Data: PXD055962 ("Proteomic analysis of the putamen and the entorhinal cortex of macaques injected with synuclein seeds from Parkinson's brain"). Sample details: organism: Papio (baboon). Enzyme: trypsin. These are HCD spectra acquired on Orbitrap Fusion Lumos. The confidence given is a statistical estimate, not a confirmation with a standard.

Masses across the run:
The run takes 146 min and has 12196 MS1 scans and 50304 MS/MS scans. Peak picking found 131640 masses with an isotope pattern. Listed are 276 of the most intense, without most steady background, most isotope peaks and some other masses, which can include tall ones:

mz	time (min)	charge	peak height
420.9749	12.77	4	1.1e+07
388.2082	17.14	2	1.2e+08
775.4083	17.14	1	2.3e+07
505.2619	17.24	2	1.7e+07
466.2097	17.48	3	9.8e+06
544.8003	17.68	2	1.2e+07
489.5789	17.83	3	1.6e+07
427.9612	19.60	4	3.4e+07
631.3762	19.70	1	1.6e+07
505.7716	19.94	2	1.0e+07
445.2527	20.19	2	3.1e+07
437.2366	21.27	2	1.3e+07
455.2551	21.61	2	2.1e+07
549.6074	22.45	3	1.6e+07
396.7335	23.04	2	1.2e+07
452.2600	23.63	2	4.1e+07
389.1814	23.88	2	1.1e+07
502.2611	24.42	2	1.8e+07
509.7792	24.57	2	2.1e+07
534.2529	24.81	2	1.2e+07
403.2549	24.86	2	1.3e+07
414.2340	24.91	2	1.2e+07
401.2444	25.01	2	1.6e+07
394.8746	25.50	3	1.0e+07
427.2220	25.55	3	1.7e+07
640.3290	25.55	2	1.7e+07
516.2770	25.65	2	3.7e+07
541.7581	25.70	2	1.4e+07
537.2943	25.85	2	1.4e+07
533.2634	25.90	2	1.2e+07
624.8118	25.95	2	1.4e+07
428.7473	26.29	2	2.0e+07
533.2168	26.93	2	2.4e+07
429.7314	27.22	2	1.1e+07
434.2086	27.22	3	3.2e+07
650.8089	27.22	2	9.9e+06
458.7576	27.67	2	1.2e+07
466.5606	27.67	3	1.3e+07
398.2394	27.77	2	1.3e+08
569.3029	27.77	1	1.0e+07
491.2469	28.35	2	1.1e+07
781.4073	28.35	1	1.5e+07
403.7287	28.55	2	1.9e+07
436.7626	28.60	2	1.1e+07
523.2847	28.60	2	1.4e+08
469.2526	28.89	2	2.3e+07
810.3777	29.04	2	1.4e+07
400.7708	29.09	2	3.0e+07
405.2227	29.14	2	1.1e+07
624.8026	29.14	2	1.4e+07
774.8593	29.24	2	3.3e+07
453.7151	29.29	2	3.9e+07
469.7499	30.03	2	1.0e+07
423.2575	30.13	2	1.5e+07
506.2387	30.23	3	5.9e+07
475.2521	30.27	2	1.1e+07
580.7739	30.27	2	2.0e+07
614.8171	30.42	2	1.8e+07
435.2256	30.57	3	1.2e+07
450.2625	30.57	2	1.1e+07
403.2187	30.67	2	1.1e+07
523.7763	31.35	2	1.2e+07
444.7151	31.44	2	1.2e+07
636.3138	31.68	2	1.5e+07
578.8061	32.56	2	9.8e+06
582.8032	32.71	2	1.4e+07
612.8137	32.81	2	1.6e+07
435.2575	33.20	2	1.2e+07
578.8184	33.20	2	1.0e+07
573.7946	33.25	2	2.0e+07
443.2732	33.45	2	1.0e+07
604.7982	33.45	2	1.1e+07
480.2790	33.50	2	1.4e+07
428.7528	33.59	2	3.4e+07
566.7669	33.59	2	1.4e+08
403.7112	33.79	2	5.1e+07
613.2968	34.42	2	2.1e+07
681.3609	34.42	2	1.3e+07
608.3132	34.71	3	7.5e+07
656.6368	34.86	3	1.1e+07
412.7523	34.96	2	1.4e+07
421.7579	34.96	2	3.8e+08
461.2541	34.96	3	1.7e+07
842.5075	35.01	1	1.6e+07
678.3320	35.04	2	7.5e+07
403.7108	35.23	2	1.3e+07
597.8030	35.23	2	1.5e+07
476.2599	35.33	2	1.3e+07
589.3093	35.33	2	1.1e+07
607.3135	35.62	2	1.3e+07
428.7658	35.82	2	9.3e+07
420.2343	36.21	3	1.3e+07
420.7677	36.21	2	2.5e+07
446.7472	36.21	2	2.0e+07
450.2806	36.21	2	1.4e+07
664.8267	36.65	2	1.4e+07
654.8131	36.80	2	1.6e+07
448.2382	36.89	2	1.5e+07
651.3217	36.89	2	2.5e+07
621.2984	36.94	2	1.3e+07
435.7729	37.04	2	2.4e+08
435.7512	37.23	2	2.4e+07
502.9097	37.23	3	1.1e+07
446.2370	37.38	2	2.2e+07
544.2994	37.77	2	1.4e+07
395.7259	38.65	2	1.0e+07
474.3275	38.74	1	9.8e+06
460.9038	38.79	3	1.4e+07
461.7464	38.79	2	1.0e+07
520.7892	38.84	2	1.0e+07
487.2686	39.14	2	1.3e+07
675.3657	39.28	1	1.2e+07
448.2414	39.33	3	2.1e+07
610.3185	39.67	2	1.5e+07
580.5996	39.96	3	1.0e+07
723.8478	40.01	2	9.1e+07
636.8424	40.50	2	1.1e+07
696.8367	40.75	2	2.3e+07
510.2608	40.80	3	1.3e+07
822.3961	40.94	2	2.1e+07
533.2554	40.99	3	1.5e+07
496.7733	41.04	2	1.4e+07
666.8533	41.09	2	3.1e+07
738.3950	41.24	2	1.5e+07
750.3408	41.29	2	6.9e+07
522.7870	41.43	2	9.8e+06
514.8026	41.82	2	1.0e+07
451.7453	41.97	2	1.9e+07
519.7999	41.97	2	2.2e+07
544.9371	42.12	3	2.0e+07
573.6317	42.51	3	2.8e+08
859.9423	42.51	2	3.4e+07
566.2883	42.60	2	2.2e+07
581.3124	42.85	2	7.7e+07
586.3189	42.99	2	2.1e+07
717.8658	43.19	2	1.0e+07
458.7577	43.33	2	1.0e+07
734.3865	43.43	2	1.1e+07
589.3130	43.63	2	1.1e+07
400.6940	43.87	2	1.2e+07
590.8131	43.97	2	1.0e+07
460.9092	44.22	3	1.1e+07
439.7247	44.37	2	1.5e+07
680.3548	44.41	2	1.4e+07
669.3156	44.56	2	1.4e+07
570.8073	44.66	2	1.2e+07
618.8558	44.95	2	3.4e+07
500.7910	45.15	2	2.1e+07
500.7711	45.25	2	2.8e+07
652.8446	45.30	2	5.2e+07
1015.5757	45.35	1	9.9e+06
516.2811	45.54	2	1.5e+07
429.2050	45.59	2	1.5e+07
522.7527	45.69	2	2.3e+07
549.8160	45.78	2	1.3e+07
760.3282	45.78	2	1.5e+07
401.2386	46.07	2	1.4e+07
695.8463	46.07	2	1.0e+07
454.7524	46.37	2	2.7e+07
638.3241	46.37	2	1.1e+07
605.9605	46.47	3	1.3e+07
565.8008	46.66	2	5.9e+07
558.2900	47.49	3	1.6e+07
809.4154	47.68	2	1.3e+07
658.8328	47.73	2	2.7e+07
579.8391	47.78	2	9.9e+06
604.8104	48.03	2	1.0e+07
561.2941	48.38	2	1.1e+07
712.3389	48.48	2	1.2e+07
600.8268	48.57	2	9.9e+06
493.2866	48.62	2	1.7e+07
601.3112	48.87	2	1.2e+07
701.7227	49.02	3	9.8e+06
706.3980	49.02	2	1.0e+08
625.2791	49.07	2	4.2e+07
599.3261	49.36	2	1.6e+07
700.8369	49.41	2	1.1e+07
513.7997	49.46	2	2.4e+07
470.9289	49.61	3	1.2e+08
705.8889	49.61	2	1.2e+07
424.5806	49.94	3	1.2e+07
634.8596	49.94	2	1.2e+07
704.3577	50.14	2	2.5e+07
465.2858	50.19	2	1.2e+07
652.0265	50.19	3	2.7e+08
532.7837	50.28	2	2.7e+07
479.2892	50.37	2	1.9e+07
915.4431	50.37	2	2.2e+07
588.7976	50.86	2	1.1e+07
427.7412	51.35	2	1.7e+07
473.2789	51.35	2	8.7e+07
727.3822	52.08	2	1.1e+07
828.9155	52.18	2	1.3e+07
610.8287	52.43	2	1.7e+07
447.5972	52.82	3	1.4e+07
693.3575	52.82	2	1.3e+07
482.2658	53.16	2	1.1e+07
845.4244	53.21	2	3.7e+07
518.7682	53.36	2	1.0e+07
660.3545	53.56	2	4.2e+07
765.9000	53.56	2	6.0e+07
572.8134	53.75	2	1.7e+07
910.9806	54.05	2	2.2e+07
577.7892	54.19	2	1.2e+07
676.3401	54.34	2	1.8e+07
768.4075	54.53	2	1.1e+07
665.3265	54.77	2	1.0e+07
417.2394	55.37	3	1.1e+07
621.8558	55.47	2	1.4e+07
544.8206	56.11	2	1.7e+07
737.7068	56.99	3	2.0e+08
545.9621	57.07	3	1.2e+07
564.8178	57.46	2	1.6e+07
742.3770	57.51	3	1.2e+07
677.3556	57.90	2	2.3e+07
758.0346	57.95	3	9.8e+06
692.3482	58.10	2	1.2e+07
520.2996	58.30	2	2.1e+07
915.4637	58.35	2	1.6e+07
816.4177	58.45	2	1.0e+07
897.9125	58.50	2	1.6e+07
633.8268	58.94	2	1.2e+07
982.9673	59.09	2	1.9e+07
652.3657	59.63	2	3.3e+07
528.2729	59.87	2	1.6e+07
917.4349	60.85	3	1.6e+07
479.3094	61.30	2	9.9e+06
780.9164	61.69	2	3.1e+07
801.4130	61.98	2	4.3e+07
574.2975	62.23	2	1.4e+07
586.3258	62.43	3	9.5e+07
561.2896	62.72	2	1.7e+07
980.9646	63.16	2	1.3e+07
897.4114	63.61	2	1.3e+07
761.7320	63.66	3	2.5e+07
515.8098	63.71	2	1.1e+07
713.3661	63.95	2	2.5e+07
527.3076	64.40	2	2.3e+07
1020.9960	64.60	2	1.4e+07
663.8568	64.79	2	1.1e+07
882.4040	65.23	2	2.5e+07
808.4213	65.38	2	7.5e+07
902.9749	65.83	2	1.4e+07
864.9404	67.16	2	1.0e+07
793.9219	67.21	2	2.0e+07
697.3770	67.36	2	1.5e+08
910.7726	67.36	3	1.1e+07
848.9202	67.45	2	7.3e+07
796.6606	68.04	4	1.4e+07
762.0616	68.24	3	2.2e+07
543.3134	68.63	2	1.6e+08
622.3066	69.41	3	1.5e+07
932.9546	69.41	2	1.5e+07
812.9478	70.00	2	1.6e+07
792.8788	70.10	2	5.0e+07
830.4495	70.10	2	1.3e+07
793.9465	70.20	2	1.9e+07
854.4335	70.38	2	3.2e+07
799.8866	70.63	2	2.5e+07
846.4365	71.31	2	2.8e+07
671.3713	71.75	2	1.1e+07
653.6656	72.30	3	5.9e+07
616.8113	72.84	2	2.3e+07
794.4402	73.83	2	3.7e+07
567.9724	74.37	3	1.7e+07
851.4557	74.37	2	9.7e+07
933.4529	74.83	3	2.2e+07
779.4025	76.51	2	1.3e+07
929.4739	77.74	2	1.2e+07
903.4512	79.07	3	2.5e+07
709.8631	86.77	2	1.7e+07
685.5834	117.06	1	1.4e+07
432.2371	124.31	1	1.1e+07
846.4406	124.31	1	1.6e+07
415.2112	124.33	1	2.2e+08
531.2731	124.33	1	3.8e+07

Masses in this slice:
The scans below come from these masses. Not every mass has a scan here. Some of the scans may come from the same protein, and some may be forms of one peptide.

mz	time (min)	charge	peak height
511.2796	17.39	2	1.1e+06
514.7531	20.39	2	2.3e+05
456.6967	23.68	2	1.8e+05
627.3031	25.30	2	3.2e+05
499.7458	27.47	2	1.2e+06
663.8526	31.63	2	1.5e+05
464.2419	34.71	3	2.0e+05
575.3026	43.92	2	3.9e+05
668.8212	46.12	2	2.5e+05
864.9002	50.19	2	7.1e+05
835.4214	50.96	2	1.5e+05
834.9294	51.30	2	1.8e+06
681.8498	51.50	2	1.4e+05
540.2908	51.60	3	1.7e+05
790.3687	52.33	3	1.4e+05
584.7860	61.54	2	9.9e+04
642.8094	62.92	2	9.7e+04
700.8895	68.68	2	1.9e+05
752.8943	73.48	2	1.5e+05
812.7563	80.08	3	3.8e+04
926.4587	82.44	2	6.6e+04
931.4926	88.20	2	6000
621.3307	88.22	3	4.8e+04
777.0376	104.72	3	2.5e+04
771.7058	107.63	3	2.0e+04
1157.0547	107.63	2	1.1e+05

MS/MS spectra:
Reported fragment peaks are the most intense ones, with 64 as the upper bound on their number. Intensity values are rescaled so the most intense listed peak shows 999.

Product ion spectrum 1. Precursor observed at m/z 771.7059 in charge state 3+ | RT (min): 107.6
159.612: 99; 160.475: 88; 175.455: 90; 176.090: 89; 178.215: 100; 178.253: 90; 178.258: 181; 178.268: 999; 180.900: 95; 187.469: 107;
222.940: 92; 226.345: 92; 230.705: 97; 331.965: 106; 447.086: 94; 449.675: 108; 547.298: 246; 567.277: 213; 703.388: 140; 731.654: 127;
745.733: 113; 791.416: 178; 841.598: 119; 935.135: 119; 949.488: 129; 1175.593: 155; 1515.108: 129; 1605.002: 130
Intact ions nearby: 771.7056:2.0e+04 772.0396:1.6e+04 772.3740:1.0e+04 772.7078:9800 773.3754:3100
Assignment: [Gln->pyro-Glu]-QLENVLDDLDPESAMLPAGFR
Match probability: 0.90
Protein: Tropomodulin 2 (TMOD2, A0A096NM39, Papio anubis)
Marked peaks:
m/z 547.30: y5
m/z 791.42: y7
m/z 949.49: y9
m/z 1175.59: y11
m/z 567.28: b5

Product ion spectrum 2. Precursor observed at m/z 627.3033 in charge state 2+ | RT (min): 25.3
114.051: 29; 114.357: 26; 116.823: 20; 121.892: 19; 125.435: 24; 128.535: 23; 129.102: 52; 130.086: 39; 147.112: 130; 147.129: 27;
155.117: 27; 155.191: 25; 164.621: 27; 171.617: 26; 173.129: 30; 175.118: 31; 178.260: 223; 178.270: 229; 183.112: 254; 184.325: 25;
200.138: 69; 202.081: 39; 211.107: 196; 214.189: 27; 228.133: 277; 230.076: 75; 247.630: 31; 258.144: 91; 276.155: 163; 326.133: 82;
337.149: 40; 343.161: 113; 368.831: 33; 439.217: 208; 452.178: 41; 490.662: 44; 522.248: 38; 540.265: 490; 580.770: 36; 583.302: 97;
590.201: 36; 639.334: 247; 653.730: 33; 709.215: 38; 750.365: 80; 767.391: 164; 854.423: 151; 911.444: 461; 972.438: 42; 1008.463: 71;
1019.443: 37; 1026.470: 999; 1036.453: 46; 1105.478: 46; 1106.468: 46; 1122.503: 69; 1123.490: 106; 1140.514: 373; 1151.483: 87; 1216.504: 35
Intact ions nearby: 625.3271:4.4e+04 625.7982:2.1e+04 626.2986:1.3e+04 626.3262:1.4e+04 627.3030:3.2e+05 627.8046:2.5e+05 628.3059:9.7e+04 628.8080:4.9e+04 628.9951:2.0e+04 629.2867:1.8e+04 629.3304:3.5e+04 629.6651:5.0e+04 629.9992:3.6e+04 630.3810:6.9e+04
Assignment: LNDGSQVTYEK
Match probability: 0.99
Protein: Apoptosis-inducing factor 1, mitochondrial (AIFM1, A0A096MPH0, Papio anubis)
Marked peaks:
m/z 147.11: y1
m/z 276.16: y2
m/z 439.22: y3
m/z 540.27: y4
m/z 639.33: y5
m/z 767.39: y6
m/z 854.42: y7
m/z 911.44: y8
m/z 1026.47: y9
m/z 1140.51: y10
m/z 228.13: b2
m/z 343.16: b3
m/z 129.10: y1-H2O
m/z 130.09: y1-NH3
m/z 258.14: y2-H2O
m/z 750.37: y6-NH3
m/z 1008.46: y9-H2O
m/z 1122.50: y10-H2O
m/z 1123.49: y10-NH3
m/z 211.11: b2-NH3
m/z 326.13: b3-NH3
m/z 200.14: a2
m/z 202.08: internal-ND-CO
m/z 230.08: internal-ND

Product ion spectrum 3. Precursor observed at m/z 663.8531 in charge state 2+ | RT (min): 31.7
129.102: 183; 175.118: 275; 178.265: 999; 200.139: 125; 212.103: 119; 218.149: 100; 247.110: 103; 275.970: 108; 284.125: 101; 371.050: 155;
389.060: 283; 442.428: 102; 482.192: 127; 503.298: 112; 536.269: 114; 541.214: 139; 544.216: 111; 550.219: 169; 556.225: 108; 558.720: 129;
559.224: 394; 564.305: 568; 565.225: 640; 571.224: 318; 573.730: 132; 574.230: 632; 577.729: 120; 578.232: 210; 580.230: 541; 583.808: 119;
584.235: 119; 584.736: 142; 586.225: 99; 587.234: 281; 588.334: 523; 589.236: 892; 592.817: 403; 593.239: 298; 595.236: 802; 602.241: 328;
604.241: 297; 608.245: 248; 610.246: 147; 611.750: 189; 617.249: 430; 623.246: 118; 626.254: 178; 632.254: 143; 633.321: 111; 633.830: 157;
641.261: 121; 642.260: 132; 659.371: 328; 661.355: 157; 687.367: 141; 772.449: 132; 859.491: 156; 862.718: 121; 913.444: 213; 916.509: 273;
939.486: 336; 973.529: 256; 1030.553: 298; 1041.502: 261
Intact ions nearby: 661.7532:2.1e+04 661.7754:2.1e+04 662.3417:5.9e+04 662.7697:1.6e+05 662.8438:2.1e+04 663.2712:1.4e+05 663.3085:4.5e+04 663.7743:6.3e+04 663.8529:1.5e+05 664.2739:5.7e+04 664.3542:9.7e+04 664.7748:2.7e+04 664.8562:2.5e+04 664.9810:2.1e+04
Assignment: AAGPGGGSLAPSSVAK
Match probability: 0.99
Protein: APC membrane recruitment protein 2 (AMER2, A0A096N0C8, Papio anubis)
Marked peaks:
m/z 218.15: y2
m/z 588.33: y6
m/z 659.37: y7
m/z 772.45: y8
m/z 859.49: y9
m/z 916.51: y10
m/z 973.53: y11
m/z 1030.55: y12
m/z 564.31: y13++
m/z 592.82: y14++
m/z 129.10: y1-H2O
m/z 200.14: y2-H2O
m/z 583.81: y14-H2O++

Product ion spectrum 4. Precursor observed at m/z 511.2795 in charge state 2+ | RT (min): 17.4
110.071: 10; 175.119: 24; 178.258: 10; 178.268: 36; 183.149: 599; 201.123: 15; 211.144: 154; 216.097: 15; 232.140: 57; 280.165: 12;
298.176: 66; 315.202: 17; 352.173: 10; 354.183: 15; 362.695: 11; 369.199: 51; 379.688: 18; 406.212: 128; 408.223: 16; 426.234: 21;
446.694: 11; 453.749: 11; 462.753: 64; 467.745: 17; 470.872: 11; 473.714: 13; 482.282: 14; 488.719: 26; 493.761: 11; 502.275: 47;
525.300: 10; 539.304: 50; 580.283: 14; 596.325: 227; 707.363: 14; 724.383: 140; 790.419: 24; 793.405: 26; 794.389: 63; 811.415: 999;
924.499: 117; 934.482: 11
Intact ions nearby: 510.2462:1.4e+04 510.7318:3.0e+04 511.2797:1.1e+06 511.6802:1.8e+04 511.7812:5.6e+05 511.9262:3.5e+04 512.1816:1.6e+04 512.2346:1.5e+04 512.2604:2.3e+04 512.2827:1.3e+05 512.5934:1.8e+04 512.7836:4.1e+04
Assignment: PISQGGIHGR
Match probability: 0.90
Protein: Glutamate dehydrogenase 1, mitochondrial (GLUD1, A0A8I5N529, Papio anubis)
Marked peaks:
m/z 175.12: y1
m/z 232.14: y2
m/z 369.20: y3
m/z 482.28: y4
m/z 539.30: y5
m/z 596.33: y6
m/z 724.38: y7
m/z 362.70: y7++
m/z 811.42: y8
m/z 406.21: y8++
m/z 924.50: y9
m/z 462.75: y9++
m/z 211.14: b2
m/z 298.18: b3
m/z 426.23: b4
m/z 790.42: b8
m/z 352.17: y3-NH3
m/z 707.36: y7-NH3
m/z 354.18: y7-NH3++
m/z 793.41: y8-H2O
m/z 794.39: y8-NH3
m/z 453.75: y9-H2O++
m/z 280.17: b3-H2O
m/z 408.22: b4-H2O
m/z 183.15: a2
m/z 502.28: p-H2O++
m/z 201.12: internal-IS
m/z 216.10: internal-SQ
m/z 110.07: Imm-H

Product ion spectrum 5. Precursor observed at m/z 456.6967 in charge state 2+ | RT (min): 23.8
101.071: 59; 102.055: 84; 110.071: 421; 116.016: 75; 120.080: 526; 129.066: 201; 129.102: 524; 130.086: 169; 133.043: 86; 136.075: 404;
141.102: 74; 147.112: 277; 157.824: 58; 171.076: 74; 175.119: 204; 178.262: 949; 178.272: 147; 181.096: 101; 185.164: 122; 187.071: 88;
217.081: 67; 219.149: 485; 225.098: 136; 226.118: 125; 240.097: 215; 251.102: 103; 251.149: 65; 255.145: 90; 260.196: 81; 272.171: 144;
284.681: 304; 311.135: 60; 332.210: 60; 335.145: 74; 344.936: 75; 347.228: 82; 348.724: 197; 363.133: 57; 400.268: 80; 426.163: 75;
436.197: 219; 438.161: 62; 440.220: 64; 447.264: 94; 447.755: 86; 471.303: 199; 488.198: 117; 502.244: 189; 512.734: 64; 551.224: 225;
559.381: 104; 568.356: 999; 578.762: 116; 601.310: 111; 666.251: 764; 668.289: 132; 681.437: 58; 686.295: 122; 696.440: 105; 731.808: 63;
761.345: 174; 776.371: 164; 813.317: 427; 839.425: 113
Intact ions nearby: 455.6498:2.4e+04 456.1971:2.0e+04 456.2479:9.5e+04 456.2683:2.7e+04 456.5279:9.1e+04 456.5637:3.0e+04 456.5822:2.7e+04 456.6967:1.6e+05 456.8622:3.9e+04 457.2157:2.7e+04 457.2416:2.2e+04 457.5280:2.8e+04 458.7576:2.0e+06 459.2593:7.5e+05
Assignment: VFDDTC[Carbamidomethyl]R
Match probability: 0.99
Protein: Leucine-rich PPR motif-containing protein, mitochondrial (LRPPRC, A0A096N260, Papio anubis)
Marked peaks:
m/z 175.12: y1
m/z 335.15: y2
m/z 436.20: y3
m/z 551.22: y4
m/z 666.25: y5
m/z 813.32: y6
m/z 219.15: a2
m/z 120.08: Imm-F
m/z 133.04: Imm-C(cam)

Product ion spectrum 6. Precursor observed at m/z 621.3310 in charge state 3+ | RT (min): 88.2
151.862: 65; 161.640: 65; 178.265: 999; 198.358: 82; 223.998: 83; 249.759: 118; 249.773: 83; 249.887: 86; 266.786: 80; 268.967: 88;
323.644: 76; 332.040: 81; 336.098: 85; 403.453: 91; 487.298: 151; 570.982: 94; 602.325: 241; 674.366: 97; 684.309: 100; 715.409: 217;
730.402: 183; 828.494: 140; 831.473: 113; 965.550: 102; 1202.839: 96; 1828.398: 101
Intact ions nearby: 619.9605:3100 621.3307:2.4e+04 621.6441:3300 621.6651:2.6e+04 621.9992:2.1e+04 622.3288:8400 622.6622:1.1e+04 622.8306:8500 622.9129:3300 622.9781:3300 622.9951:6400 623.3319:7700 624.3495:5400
Assignment: DSTVLSFFHILN[Deamidated]GAALR
Match probability: 0.90
Protein: Leucine-rich PPR motif-containing protein, mitochondrial (LRPPRC, A0A096N260, Papio anubis)
Marked peaks:
m/z 487.30: y5
m/z 602.33: y6
m/z 715.41: y7
m/z 828.49: y8
m/z 965.55: y9
m/z 730.40: y13++

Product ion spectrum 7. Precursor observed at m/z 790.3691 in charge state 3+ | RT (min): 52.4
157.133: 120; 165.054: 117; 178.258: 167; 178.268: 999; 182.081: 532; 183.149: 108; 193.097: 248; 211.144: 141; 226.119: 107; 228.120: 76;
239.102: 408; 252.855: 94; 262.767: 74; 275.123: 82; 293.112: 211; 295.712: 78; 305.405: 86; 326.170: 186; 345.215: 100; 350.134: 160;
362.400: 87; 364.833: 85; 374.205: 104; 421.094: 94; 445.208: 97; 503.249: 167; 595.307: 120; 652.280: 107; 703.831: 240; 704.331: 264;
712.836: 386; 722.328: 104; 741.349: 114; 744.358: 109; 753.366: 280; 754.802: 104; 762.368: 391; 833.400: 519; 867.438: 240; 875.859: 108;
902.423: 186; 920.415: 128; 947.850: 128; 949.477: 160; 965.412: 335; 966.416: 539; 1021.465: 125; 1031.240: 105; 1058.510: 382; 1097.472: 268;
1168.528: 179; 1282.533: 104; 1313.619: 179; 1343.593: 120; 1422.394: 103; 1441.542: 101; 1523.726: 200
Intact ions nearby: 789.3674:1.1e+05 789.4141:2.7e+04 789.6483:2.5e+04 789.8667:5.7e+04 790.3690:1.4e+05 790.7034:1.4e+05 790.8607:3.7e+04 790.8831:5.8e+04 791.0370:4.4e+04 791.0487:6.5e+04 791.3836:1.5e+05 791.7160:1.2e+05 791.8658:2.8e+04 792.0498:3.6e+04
Assignment: no confident match

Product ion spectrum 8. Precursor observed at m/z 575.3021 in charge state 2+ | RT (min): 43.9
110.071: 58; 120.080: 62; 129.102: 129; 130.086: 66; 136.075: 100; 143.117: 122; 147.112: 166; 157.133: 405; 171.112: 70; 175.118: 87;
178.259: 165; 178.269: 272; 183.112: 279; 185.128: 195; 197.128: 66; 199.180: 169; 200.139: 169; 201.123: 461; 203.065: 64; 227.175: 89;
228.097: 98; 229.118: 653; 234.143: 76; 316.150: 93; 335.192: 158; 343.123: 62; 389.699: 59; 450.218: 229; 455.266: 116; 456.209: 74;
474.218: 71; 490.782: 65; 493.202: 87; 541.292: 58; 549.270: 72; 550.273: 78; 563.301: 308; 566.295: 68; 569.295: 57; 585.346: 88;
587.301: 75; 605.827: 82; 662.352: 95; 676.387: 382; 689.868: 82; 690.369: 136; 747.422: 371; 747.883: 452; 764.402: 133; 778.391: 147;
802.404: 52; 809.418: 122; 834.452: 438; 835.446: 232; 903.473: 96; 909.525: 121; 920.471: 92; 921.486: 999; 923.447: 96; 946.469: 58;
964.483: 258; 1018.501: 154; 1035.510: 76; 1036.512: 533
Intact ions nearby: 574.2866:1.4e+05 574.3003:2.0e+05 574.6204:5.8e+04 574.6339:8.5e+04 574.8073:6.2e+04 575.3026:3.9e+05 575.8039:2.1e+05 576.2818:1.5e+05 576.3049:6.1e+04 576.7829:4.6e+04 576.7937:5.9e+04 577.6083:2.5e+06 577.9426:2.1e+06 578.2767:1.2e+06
Assignment: LDSSALLDTSK
Match probability: 0.99
Protein: Leucine-rich PPR motif-containing protein, mitochondrial (LRPPRC, A0A096N260, Papio anubis)
Marked peaks:
m/z 147.11: y1
m/z 234.14: y2
m/z 335.19: y3
m/z 450.22: y4
m/z 563.30: y5
m/z 676.39: y6
m/z 747.42: y7
m/z 834.45: y8
m/z 921.49: y9
m/z 1036.51: y10
m/z 229.12: b2
m/z 316.15: b3
m/z 474.22: b5
m/z 587.30: b6
m/z 129.10: y1-H2O
m/z 130.09: y1-NH3
m/z 903.47: y9-H2O
m/z 1018.50: y10-H2O
m/z 456.21: b5-H2O
m/z 569.30: b6-H2O
m/z 201.12: a2
m/z 566.30: p-H2O++
m/z 157.13: internal-AL-CO
m/z 185.13: internal-AL
m/z 199.18: internal-LL-CO
m/z 203.07: internal-DS
m/z 227.18: internal-LL

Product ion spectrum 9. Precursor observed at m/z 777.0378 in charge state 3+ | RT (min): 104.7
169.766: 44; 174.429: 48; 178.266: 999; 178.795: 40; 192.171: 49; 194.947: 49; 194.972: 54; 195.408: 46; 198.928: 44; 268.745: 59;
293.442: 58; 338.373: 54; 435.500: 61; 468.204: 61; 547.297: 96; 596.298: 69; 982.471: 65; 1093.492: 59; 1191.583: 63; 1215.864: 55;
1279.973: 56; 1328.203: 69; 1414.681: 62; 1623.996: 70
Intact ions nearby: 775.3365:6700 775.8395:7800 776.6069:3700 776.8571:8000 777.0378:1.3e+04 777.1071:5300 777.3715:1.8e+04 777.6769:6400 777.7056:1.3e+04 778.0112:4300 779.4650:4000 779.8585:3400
Assignment: [Gln->pyro-Glu]-QLENVLDDLDPESAM[Oxidation]LPAGFR
Match probability: 0.60
Protein: Tropomodulin 2 (TMOD2, A0A096NM39, Papio anubis), if the peptide is right
Marked peaks:
m/z 547.30: y5
m/z 1191.58: y11
m/z 596.30: y11++
m/z 468.20: b4

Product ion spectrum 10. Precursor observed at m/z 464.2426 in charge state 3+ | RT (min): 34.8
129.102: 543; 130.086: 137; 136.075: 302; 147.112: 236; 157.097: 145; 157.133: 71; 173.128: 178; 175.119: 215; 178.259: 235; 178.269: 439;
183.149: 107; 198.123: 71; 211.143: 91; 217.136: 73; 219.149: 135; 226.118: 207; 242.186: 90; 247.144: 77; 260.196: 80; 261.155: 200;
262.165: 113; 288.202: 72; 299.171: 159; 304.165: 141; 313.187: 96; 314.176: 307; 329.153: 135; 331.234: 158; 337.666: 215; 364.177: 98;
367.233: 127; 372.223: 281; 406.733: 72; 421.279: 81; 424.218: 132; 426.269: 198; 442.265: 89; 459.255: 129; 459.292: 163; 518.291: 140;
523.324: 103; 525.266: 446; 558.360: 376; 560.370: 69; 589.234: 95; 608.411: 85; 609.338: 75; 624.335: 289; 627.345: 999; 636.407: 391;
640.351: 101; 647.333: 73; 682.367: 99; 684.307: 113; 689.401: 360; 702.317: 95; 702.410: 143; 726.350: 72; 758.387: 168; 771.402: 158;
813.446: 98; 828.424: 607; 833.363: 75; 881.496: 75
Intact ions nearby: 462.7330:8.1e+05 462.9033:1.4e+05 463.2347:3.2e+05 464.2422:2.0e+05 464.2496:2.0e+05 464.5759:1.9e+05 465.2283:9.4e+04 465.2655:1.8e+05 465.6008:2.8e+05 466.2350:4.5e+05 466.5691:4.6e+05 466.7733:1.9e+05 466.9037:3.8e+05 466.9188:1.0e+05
Assignment: YSHNSLMVQAIK
Match probability: 0.99
Protein: WD repeat-containing protein 7 (WDR7, A0A096MRX1, Papio anubis)
Marked peaks:
m/z 147.11: y1
m/z 260.20: y2
m/z 331.23: y3
m/z 459.29: y4
m/z 558.36: y5
m/z 689.40: y6
m/z 589.23: b5
m/z 702.32: b6
m/z 833.36: b7
m/z 129.10: y1-H2O
m/z 130.09: y1-NH3
m/z 242.19: y2-H2O
m/z 442.27: y4-NH3
m/z 684.31: b6-H2O
m/z 136.08: Imm-Y

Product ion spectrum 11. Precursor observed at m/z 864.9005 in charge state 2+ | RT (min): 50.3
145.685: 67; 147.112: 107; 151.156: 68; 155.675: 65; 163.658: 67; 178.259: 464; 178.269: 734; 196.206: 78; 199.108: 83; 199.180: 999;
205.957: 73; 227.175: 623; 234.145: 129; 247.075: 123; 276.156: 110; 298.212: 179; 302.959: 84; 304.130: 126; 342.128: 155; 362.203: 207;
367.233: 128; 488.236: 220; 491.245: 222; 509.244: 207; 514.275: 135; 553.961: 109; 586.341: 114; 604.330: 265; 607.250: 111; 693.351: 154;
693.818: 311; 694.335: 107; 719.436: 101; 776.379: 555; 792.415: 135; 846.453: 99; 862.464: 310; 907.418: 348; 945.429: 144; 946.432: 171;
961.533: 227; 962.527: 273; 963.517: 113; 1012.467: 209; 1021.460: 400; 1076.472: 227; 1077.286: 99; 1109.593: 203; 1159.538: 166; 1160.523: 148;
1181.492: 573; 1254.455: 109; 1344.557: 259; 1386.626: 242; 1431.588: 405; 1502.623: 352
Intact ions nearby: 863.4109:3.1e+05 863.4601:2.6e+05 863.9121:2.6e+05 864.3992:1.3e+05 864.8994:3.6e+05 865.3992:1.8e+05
Assignment: LIASYC[Carbamidomethyl]NMGDIEGASK
Match probability: 0.99
Protein: Leucine-rich PPR motif-containing protein, mitochondrial (LRPPRC, A0A096N260, Papio anubis)
Marked peaks:
m/z 147.11: y1
m/z 234.15: y2
m/z 362.20: y4
m/z 491.25: y5
m/z 604.33: y6
m/z 776.38: y8
m/z 907.42: y9
m/z 1021.46: y10
m/z 1181.49: y11
m/z 1344.56: y12
m/z 1431.59: y13
m/z 1502.62: y14
m/z 227.18: b2
m/z 298.21: b3
m/z 367.23: b4-H2O
m/z 199.18: a2

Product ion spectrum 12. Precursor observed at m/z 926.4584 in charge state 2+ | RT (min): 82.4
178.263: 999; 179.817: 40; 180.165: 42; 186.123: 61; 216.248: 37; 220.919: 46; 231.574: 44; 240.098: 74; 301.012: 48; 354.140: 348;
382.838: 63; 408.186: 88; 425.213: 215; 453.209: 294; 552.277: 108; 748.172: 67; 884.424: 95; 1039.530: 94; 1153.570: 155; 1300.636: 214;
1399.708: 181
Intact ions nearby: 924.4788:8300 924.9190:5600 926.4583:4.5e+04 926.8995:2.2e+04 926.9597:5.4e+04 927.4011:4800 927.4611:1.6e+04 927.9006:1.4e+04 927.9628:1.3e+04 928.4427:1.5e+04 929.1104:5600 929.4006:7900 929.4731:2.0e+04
Assignment: [Gln->pyro-Glu]-QQNVVFNAETYSDLIK
Match probability: 0.90
Protein: Leucine-rich PPR motif-containing protein, mitochondrial (LRPPRC, A0A096N260, Papio anubis)
Marked peaks:
m/z 1039.53: y9
m/z 1153.57: y10
m/z 1300.64: y11
m/z 1399.71: y12
m/z 240.10: b2
m/z 354.14: b3
m/z 453.21: b4
m/z 552.28: b5
m/z 884.42: b8
m/z 425.21: a4

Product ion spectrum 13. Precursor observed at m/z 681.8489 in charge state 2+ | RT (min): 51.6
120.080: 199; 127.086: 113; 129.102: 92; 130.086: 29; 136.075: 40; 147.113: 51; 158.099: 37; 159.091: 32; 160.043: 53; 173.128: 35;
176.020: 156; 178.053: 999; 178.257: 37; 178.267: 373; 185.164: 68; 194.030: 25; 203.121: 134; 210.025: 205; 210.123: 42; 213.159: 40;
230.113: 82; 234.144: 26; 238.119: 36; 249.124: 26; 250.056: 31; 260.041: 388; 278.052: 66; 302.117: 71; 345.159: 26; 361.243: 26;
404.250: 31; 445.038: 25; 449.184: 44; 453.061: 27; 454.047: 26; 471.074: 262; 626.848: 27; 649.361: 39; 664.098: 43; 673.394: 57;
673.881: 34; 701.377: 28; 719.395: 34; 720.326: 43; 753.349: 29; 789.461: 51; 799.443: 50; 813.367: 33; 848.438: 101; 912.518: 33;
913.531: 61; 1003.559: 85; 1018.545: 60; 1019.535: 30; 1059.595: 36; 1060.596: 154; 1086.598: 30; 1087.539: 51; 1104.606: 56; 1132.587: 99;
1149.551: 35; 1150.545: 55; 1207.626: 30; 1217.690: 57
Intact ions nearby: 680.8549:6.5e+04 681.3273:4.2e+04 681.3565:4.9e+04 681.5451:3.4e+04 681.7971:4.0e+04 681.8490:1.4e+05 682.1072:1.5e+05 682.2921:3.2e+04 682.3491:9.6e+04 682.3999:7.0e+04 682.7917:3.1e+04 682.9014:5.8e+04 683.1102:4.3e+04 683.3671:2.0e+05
Assignment: MVNGLEDSIGLSK
Match probability: 0.90
Protein: Leucine-rich PPR motif-containing protein, mitochondrial (LRPPRC, A0A096N260, Papio anubis)
Marked peaks:
m/z 147.11: y1
m/z 234.14: y2
m/z 404.25: y4
m/z 719.40: y7
m/z 848.44: y8
m/z 1018.55: y10
m/z 1132.59: y11
m/z 345.16: b3
m/z 129.10: y1-H2O
m/z 130.09: y1-NH3
m/z 701.38: y7-H2O
m/z 203.12: a2

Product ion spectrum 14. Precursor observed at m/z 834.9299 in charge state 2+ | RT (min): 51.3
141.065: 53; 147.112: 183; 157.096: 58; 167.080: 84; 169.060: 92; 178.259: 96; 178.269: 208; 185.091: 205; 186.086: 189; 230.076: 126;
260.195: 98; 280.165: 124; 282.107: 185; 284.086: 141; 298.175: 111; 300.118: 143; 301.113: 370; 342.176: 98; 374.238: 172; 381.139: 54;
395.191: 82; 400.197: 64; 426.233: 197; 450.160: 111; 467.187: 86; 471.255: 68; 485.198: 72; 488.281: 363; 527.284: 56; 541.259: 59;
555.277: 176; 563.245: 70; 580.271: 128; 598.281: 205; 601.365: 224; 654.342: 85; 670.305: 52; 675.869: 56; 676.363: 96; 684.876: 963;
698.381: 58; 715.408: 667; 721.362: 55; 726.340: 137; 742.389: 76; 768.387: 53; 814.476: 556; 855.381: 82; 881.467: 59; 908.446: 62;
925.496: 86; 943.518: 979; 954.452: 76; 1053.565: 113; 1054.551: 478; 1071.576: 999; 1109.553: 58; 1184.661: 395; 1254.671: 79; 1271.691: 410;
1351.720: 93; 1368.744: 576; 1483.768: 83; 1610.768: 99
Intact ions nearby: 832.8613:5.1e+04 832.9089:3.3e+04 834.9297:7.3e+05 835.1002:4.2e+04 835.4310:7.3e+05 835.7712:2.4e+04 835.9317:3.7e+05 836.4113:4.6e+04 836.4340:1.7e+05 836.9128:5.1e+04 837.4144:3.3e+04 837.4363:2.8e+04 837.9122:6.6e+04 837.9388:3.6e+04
Assignment: ANDPSLQEVNLNNIK
Match probability: 0.99
Protein: Tropomodulin 2 (TMOD2, A0A096NM39, Papio anubis)
Marked peaks:
m/z 147.11: y1
m/z 260.20: y2
m/z 374.24: y3
m/z 488.28: y4
m/z 601.37: y5
m/z 715.41: y6
m/z 814.48: y7
m/z 943.52: y8
m/z 1071.58: y9
m/z 1184.66: y10
m/z 1271.69: y11
m/z 1368.74: y12
m/z 684.88: y12++
m/z 1483.77: y13
m/z 742.39: y13++
m/z 186.09: b2
m/z 301.11: b3
m/z 485.20: b5
m/z 598.28: b6
m/z 726.34: b7
m/z 855.38: b8
m/z 954.45: b9
m/z 471.26: y4-NH3
m/z 698.38: y6-NH3
m/z 1053.57: y9-H2O
m/z 1054.55: y9-NH3
m/z 527.28: y9-H2O++
m/z 1254.67: y11-NH3
m/z 1351.72: y12-NH3
m/z 675.87: y12-H2O++
m/z 676.36: y12-NH3++
m/z 169.06: b2-NH3
m/z 284.09: b3-NH3
m/z 381.14: b4-NH3
m/z 467.19: b5-H2O
m/z 580.27: b6-H2O
m/z 157.10: internal-PS-CO
m/z 167.08: internal-PS-H2O
m/z 185.09: internal-PS
m/z 230.08: internal-ND
m/z 280.17: internal-PSL-H2O
m/z 282.11: internal-DPS-H2O
m/z 298.18: internal-PSL
m/z 300.12: internal-DPS
m/z 342.18: internal-NLN
m/z 426.23: internal-PSLQ
m/z 555.28: internal-PSLQE
m/z 654.34: internal-PSLQEV

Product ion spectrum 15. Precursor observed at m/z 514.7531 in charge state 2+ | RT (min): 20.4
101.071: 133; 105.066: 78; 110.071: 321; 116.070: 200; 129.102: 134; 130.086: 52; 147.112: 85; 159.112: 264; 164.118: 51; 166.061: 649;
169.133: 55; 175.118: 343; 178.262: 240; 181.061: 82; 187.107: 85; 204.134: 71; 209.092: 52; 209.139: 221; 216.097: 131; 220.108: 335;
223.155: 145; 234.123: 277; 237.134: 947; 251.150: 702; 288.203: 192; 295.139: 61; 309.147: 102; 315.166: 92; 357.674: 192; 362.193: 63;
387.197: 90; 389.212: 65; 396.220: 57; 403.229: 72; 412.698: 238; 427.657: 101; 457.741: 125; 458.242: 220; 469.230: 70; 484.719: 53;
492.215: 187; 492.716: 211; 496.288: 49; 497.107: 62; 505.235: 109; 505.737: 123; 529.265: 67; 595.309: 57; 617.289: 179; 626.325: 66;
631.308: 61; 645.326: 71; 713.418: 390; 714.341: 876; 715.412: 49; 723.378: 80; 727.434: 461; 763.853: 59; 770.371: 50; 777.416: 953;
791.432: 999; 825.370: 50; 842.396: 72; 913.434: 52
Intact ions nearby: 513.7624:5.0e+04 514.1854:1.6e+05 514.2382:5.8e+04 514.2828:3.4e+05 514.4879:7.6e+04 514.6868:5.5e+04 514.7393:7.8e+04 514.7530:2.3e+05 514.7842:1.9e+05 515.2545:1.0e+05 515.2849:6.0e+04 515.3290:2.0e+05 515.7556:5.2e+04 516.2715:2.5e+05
Assignment: DKDVAGQAQP
Match probability: 0.35
Also possible: SVQPPSEER (prob. 0.15); DKDVAGQQAP (prob. 0.05)
Protein: Large neutral amino acids transporter small subunit 2 (SLC7A8, A0A096NLX6, Papio anubis), if the peptide is right
Marked peaks (first sequence):
m/z 116.07: y1
m/z 315.17: y3
m/z 529.27: b5
m/z 714.34: b7
m/z 357.67: b7++
m/z 913.43: b9
m/z 101.07: Imm-Q

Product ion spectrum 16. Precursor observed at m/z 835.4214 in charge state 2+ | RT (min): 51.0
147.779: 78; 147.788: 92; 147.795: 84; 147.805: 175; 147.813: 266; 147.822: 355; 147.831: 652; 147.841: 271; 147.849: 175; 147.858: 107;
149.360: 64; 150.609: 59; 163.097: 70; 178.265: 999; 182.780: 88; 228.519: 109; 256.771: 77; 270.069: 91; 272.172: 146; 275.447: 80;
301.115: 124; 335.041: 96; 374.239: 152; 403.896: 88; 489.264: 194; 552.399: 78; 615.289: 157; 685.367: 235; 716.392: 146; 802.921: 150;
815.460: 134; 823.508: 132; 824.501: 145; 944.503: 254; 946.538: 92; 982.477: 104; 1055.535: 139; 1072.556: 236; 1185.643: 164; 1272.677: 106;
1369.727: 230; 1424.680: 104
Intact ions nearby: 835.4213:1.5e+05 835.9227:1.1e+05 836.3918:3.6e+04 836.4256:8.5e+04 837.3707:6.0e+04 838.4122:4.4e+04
Compared with scan 14, this peptide measures about 0.98 Da heavier. Shared peaks include scan 14's b3 and y3. Moved by the same mass: scan 14's y4 to 489.26, y6 to 716.39, y7 to 815.46, y8 to 944.50, y9 to 1072.56.
Assignment: ANDPSLQEVNLN[Deamidated]NIK
Match probability: 0.95
Protein: Tropomodulin 2 (TMOD2, A0A096NM39, Papio anubis)
Marked peaks:
m/z 374.24: y3
m/z 489.26: y4
m/z 716.39: y6
m/z 815.46: y7
m/z 944.50: y8
m/z 1072.56: y9
m/z 1185.64: y10
m/z 1272.68: y11
m/z 1369.73: y12
m/z 685.37: y12++
m/z 301.12: b3
m/z 1055.54: y9-NH3

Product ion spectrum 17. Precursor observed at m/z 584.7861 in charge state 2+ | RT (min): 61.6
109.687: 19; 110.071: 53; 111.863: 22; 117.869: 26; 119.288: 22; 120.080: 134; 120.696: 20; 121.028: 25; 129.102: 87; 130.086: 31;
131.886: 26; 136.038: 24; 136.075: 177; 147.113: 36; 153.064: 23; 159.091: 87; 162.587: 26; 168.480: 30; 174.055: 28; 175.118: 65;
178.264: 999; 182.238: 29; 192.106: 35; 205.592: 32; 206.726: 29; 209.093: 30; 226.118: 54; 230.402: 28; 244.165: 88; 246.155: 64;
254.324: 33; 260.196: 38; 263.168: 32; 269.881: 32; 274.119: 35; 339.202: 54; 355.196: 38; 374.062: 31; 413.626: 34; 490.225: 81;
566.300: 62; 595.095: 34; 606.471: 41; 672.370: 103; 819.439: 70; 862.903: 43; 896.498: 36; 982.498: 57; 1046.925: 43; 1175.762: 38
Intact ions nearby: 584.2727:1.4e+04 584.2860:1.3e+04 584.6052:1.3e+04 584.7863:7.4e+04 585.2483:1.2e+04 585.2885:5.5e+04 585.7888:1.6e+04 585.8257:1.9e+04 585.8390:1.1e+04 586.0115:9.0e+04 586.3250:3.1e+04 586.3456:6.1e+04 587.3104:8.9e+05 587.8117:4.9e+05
Assignment: GEYFWLEPK
Match probability: 0.99
Protein: Large neutral amino acids transporter small subunit 2 (SLC7A8, A0A096NLX6, Papio anubis)
Marked peaks:
m/z 147.11: y1
m/z 244.17: y2
m/z 672.37: y5
m/z 819.44: y6
m/z 982.50: y7
m/z 129.10: y1-H2O
m/z 130.09: y1-NH3
m/z 355.20: y3-H2O
m/z 120.08: Imm-F
m/z 136.08: Imm-Y
m/z 159.09: Imm-W

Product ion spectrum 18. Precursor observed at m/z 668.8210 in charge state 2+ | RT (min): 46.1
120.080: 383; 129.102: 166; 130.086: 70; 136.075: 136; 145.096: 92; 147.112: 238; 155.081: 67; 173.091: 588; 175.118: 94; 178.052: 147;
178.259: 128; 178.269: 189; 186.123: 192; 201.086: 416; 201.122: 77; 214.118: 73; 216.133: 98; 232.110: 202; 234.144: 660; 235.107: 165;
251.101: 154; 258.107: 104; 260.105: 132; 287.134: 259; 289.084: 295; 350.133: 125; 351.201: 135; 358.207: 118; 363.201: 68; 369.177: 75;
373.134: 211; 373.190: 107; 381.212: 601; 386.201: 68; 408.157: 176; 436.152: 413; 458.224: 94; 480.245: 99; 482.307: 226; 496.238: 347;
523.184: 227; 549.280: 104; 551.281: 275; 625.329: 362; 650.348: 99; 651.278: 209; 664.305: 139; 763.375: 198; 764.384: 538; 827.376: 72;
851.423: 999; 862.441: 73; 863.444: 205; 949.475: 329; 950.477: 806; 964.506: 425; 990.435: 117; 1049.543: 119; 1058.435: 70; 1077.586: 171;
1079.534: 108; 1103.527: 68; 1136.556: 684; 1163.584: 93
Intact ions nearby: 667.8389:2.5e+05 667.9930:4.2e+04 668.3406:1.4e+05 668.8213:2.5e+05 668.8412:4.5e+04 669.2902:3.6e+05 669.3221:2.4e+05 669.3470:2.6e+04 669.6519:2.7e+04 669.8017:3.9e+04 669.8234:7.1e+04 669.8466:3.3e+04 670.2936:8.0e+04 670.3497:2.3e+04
Assignment: AEGDISNVAEGFK
Match probability: 0.99
Protein: Ataxin-10 (ATXN10, A0A096NKR4, Papio anubis)
Marked peaks:
m/z 147.11: y1
m/z 351.20: y3
m/z 480.25: y4
m/z 551.28: y5
m/z 650.35: y6
m/z 764.38: y7
m/z 851.42: y8
m/z 964.51: y9
m/z 1079.53: y10
m/z 1136.56: y11
m/z 201.09: b2
m/z 258.11: b3
m/z 373.13: b4
m/z 129.10: y1-H2O
m/z 130.09: y1-NH3
m/z 173.09: a2
m/z 120.08: Imm-F

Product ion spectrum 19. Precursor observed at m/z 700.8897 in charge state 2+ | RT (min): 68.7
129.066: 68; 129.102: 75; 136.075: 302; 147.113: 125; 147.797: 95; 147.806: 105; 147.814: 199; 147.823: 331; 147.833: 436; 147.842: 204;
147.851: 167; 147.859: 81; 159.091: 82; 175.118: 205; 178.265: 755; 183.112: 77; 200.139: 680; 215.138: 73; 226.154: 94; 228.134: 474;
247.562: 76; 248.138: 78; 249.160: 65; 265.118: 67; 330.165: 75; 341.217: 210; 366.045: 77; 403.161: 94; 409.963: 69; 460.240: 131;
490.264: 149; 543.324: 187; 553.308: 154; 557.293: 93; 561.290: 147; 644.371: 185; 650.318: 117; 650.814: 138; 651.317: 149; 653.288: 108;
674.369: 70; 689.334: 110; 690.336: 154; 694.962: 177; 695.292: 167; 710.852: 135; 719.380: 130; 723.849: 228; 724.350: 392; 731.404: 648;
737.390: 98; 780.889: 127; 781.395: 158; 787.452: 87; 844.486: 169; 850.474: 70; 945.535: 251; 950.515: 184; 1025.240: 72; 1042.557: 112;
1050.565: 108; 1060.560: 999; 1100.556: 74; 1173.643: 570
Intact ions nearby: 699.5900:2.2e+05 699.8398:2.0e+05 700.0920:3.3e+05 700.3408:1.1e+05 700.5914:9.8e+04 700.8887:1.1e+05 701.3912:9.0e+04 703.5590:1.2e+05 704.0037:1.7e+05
Assignment: NLIDTLSTPLTGR
Match probability: 0.99
Protein: ARFGEF family member 3 (ARFGEF3, A0A2I3NBZ9, Papio anubis)
Marked peaks:
m/z 175.12: y1
m/z 543.32: y5
m/z 644.37: y6
m/z 731.40: y7
m/z 844.49: y8
m/z 945.54: y9
m/z 1060.56: y10
m/z 1173.64: y11
m/z 228.13: b2
m/z 341.22: b3
m/z 557.29: b5
m/z 1042.56: y10-H2O
m/z 200.14: a2
m/z 330.17: internal-IDT

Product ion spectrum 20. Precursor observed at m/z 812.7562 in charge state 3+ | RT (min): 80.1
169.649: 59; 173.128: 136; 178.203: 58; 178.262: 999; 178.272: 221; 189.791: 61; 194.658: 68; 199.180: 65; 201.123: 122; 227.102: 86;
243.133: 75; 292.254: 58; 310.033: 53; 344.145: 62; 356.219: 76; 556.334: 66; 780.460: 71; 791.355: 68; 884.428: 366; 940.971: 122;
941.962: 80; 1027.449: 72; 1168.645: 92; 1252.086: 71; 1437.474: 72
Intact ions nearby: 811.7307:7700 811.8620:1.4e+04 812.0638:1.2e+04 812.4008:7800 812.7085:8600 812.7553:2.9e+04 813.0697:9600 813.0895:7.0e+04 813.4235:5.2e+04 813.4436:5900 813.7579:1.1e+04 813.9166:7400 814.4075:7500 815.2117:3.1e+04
Assignment: SLLELIPELNEKEEAYSSLMK
Match probability: 0.60
Protein: Leucine-rich PPR motif-containing protein, mitochondrial (LRPPRC, A0A096N260, Papio anubis), if the peptide is right
Marked peaks:
m/z 884.43: y15++
m/z 940.97: y16++
m/z 201.12: b2
m/z 556.33: b5
m/z 173.13: a2
m/z 356.22: internal-LLE

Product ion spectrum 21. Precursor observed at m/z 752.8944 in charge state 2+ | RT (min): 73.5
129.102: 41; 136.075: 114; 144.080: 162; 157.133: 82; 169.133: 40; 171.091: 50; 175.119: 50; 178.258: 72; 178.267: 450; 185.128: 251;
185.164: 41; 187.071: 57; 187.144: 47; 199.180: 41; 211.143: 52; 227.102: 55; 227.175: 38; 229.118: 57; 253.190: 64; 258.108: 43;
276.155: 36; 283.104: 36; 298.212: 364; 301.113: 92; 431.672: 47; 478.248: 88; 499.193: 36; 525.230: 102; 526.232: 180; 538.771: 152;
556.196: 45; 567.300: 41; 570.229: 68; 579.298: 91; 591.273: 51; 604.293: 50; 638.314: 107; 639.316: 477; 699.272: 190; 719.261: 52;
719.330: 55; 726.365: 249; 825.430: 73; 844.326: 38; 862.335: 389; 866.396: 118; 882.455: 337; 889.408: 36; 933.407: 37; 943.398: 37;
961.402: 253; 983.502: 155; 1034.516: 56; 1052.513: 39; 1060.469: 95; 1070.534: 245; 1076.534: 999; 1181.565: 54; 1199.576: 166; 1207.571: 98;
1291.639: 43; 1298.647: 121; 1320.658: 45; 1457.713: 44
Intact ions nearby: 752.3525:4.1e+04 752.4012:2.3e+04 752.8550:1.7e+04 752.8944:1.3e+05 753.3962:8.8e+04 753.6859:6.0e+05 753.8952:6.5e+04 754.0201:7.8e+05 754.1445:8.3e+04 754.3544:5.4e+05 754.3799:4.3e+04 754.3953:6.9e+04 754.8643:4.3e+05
Assignment: IALMPLFQAETDR
Match probability: 0.99
Protein: NADH dehydrogenase [ubiquinone] 1 alpha subcomplex subunit 13 (NDUFA13, A0A0A0MWK0, Papio anubis)
Marked peaks:
m/z 175.12: y1
m/z 591.27: y5
m/z 719.33: y6
m/z 866.40: y7
m/z 1076.53: y9
m/z 538.77: y9++
m/z 1207.57: y10
m/z 604.29: y10++
m/z 1320.66: y11
m/z 185.13: b2
m/z 298.21: b3
m/z 157.13: a2

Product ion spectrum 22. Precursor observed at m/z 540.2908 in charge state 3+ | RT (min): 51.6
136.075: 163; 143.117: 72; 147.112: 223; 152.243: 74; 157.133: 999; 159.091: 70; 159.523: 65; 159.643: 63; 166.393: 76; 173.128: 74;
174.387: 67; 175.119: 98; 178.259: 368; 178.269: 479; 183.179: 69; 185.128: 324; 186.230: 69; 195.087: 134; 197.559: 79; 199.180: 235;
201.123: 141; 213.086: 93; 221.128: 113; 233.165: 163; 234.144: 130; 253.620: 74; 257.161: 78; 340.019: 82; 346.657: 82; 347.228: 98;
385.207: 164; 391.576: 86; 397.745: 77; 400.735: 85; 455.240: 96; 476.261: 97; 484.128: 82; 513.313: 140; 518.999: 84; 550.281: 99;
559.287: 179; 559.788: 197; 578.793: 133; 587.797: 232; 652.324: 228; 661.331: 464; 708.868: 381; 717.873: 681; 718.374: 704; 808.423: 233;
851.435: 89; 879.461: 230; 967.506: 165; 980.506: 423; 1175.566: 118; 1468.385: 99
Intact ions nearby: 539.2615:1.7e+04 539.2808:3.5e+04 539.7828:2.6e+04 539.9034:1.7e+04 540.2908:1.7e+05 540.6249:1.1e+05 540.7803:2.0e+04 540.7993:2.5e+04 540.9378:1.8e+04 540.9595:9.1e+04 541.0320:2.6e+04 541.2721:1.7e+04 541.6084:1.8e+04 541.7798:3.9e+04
Assignment: ALLFGHTASITC[Carbamidomethyl]LSK
Match probability: 0.99
Protein: WD repeat-containing protein 7 (WDR7, A0A096MRX1, Papio anubis)
Marked peaks:
m/z 147.11: y1
m/z 234.14: y2
m/z 347.23: y3
m/z 808.42: y7
m/z 879.46: y8
m/z 980.51: y9
m/z 559.29: y10++
m/z 587.80: y11++
m/z 661.33: y12++
m/z 717.87: y13++
m/z 185.13: b2
m/z 550.28: y10-H2O++
m/z 578.79: y11-H2O++
m/z 652.32: y12-H2O++
m/z 708.87: y13-H2O++
m/z 157.13: a2
m/z 173.13: internal-SI-CO
m/z 195.09: internal-GH
m/z 201.12: internal-SI
m/z 455.24: internal-LFGH
m/z 559.79: y10++ iso1
m/z 718.37: y13++ iso1

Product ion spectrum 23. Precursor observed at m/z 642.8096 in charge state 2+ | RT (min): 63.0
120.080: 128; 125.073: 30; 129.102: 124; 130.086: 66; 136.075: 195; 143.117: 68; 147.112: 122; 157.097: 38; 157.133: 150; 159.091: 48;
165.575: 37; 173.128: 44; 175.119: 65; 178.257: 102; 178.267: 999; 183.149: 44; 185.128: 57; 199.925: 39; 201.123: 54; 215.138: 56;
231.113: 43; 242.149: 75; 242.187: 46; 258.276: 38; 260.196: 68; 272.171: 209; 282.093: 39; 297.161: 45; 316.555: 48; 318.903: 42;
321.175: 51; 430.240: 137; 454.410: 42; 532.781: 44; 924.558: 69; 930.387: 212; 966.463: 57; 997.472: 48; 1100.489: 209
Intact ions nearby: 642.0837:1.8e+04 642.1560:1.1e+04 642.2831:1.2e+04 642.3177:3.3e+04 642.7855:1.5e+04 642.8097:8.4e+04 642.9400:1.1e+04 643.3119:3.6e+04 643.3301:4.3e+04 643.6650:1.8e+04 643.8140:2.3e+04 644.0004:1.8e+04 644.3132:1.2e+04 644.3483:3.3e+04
Assignment: ALGITDMFDSSK
Match probability: 0.90
Protein: Glia-derived nexin (SERPINE2, A0A2I3LSA4, Papio anubis)
Marked peaks:
m/z 147.11: y1
m/z 321.18: y3
m/z 930.39: y8
m/z 1100.49: y10
m/z 185.13: b2
m/z 242.15: b3
m/z 129.10: y1-H2O
m/z 130.09: y1-NH3
m/z 157.13: a2
m/z 120.08: Imm-F

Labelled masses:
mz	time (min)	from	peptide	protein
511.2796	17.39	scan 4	PISQGGIHGR	GLUD1
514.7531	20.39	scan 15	DKDVAGQAQP (only a guess)	SLC7A8, if the peptide is right
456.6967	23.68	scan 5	VFDDTC[Carbamidomethyl]R	LRPPRC
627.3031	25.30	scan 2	LNDGSQVTYEK	AIFM1
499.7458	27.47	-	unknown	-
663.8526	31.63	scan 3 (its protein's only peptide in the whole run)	AAGPGGGSLAPSSVAK	AMER2 (rests on one peptide)
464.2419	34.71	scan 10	YSHNSLMVQAIK	WDR7
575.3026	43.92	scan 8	LDSSALLDTSK	LRPPRC
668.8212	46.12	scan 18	AEGDISNVAEGFK	ATXN10
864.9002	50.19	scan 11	LIASYC[Carbamidomethyl]NMGDIEGASK	LRPPRC
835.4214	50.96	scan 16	ANDPSLQEVNLN[Deamidated]NIK	TMOD2
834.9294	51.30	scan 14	ANDPSLQEVNLNNIK	TMOD2
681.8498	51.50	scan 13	MVNGLEDSIGLSK	LRPPRC
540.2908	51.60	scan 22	ALLFGHTASITC[Carbamidomethyl]LSK	WDR7
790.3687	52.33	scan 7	unknown	-
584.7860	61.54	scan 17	GEYFWLEPK	SLC7A8
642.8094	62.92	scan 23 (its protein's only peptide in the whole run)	ALGITDMFDSSK	SERPINE2 (rests on one peptide)
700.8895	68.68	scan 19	NLIDTLSTPLTGR	ARFGEF3
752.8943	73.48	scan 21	IALMPLFQAETDR	NDUFA13
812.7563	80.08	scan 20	SLLELIPELNEKEEAYSSLMK (uncertain)	LRPPRC, if the peptide is right
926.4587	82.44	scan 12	[Gln->pyro-Glu]-QQNVVFNAETYSDLIK	LRPPRC
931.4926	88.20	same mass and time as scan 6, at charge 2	DSTVLSFFHILN[Deamidated]GAALR	LRPPRC
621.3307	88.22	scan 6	DSTVLSFFHILN[Deamidated]GAALR	LRPPRC
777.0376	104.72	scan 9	[Gln->pyro-Glu]-QLENVLDDLDPESAM[Oxidation]LPAGFR (uncertain)	TMOD2, if the peptide is right
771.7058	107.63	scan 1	[Gln->pyro-Glu]-QLENVLDDLDPESAMLPAGFR	TMOD2
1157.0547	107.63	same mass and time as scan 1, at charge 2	[Gln->pyro-Glu]-QLENVLDDLDPESAMLPAGFR	TMOD2

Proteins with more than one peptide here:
- Scans 1, 14 and 16: 2 peptides of Tropomodulin 2 (TMOD2, A0A096NM39, Papio anubis). These scans cover residues 31-51 and 194-208 of its 351 residues. Scan 9 may belong here too.
- Scans 5, 6, 8, 11, 12 and 13: 6 peptides of Leucine-rich PPR motif-containing protein, mitochondrial (LRPPRC, A0A096N260, Papio anubis). These scans cover residues 172-178, 267-282, 804-814, 847-863, 1127-1142 and 1231-1243 of its 1461 residues. Scan 20 may belong here too.
- Scans 10 and 22: 2 peptides of WD repeat-containing protein 7 (WDR7, A0A096MRX1, Papio anubis). These scans cover residues 58-72 and 669-680 of its 1490 residues.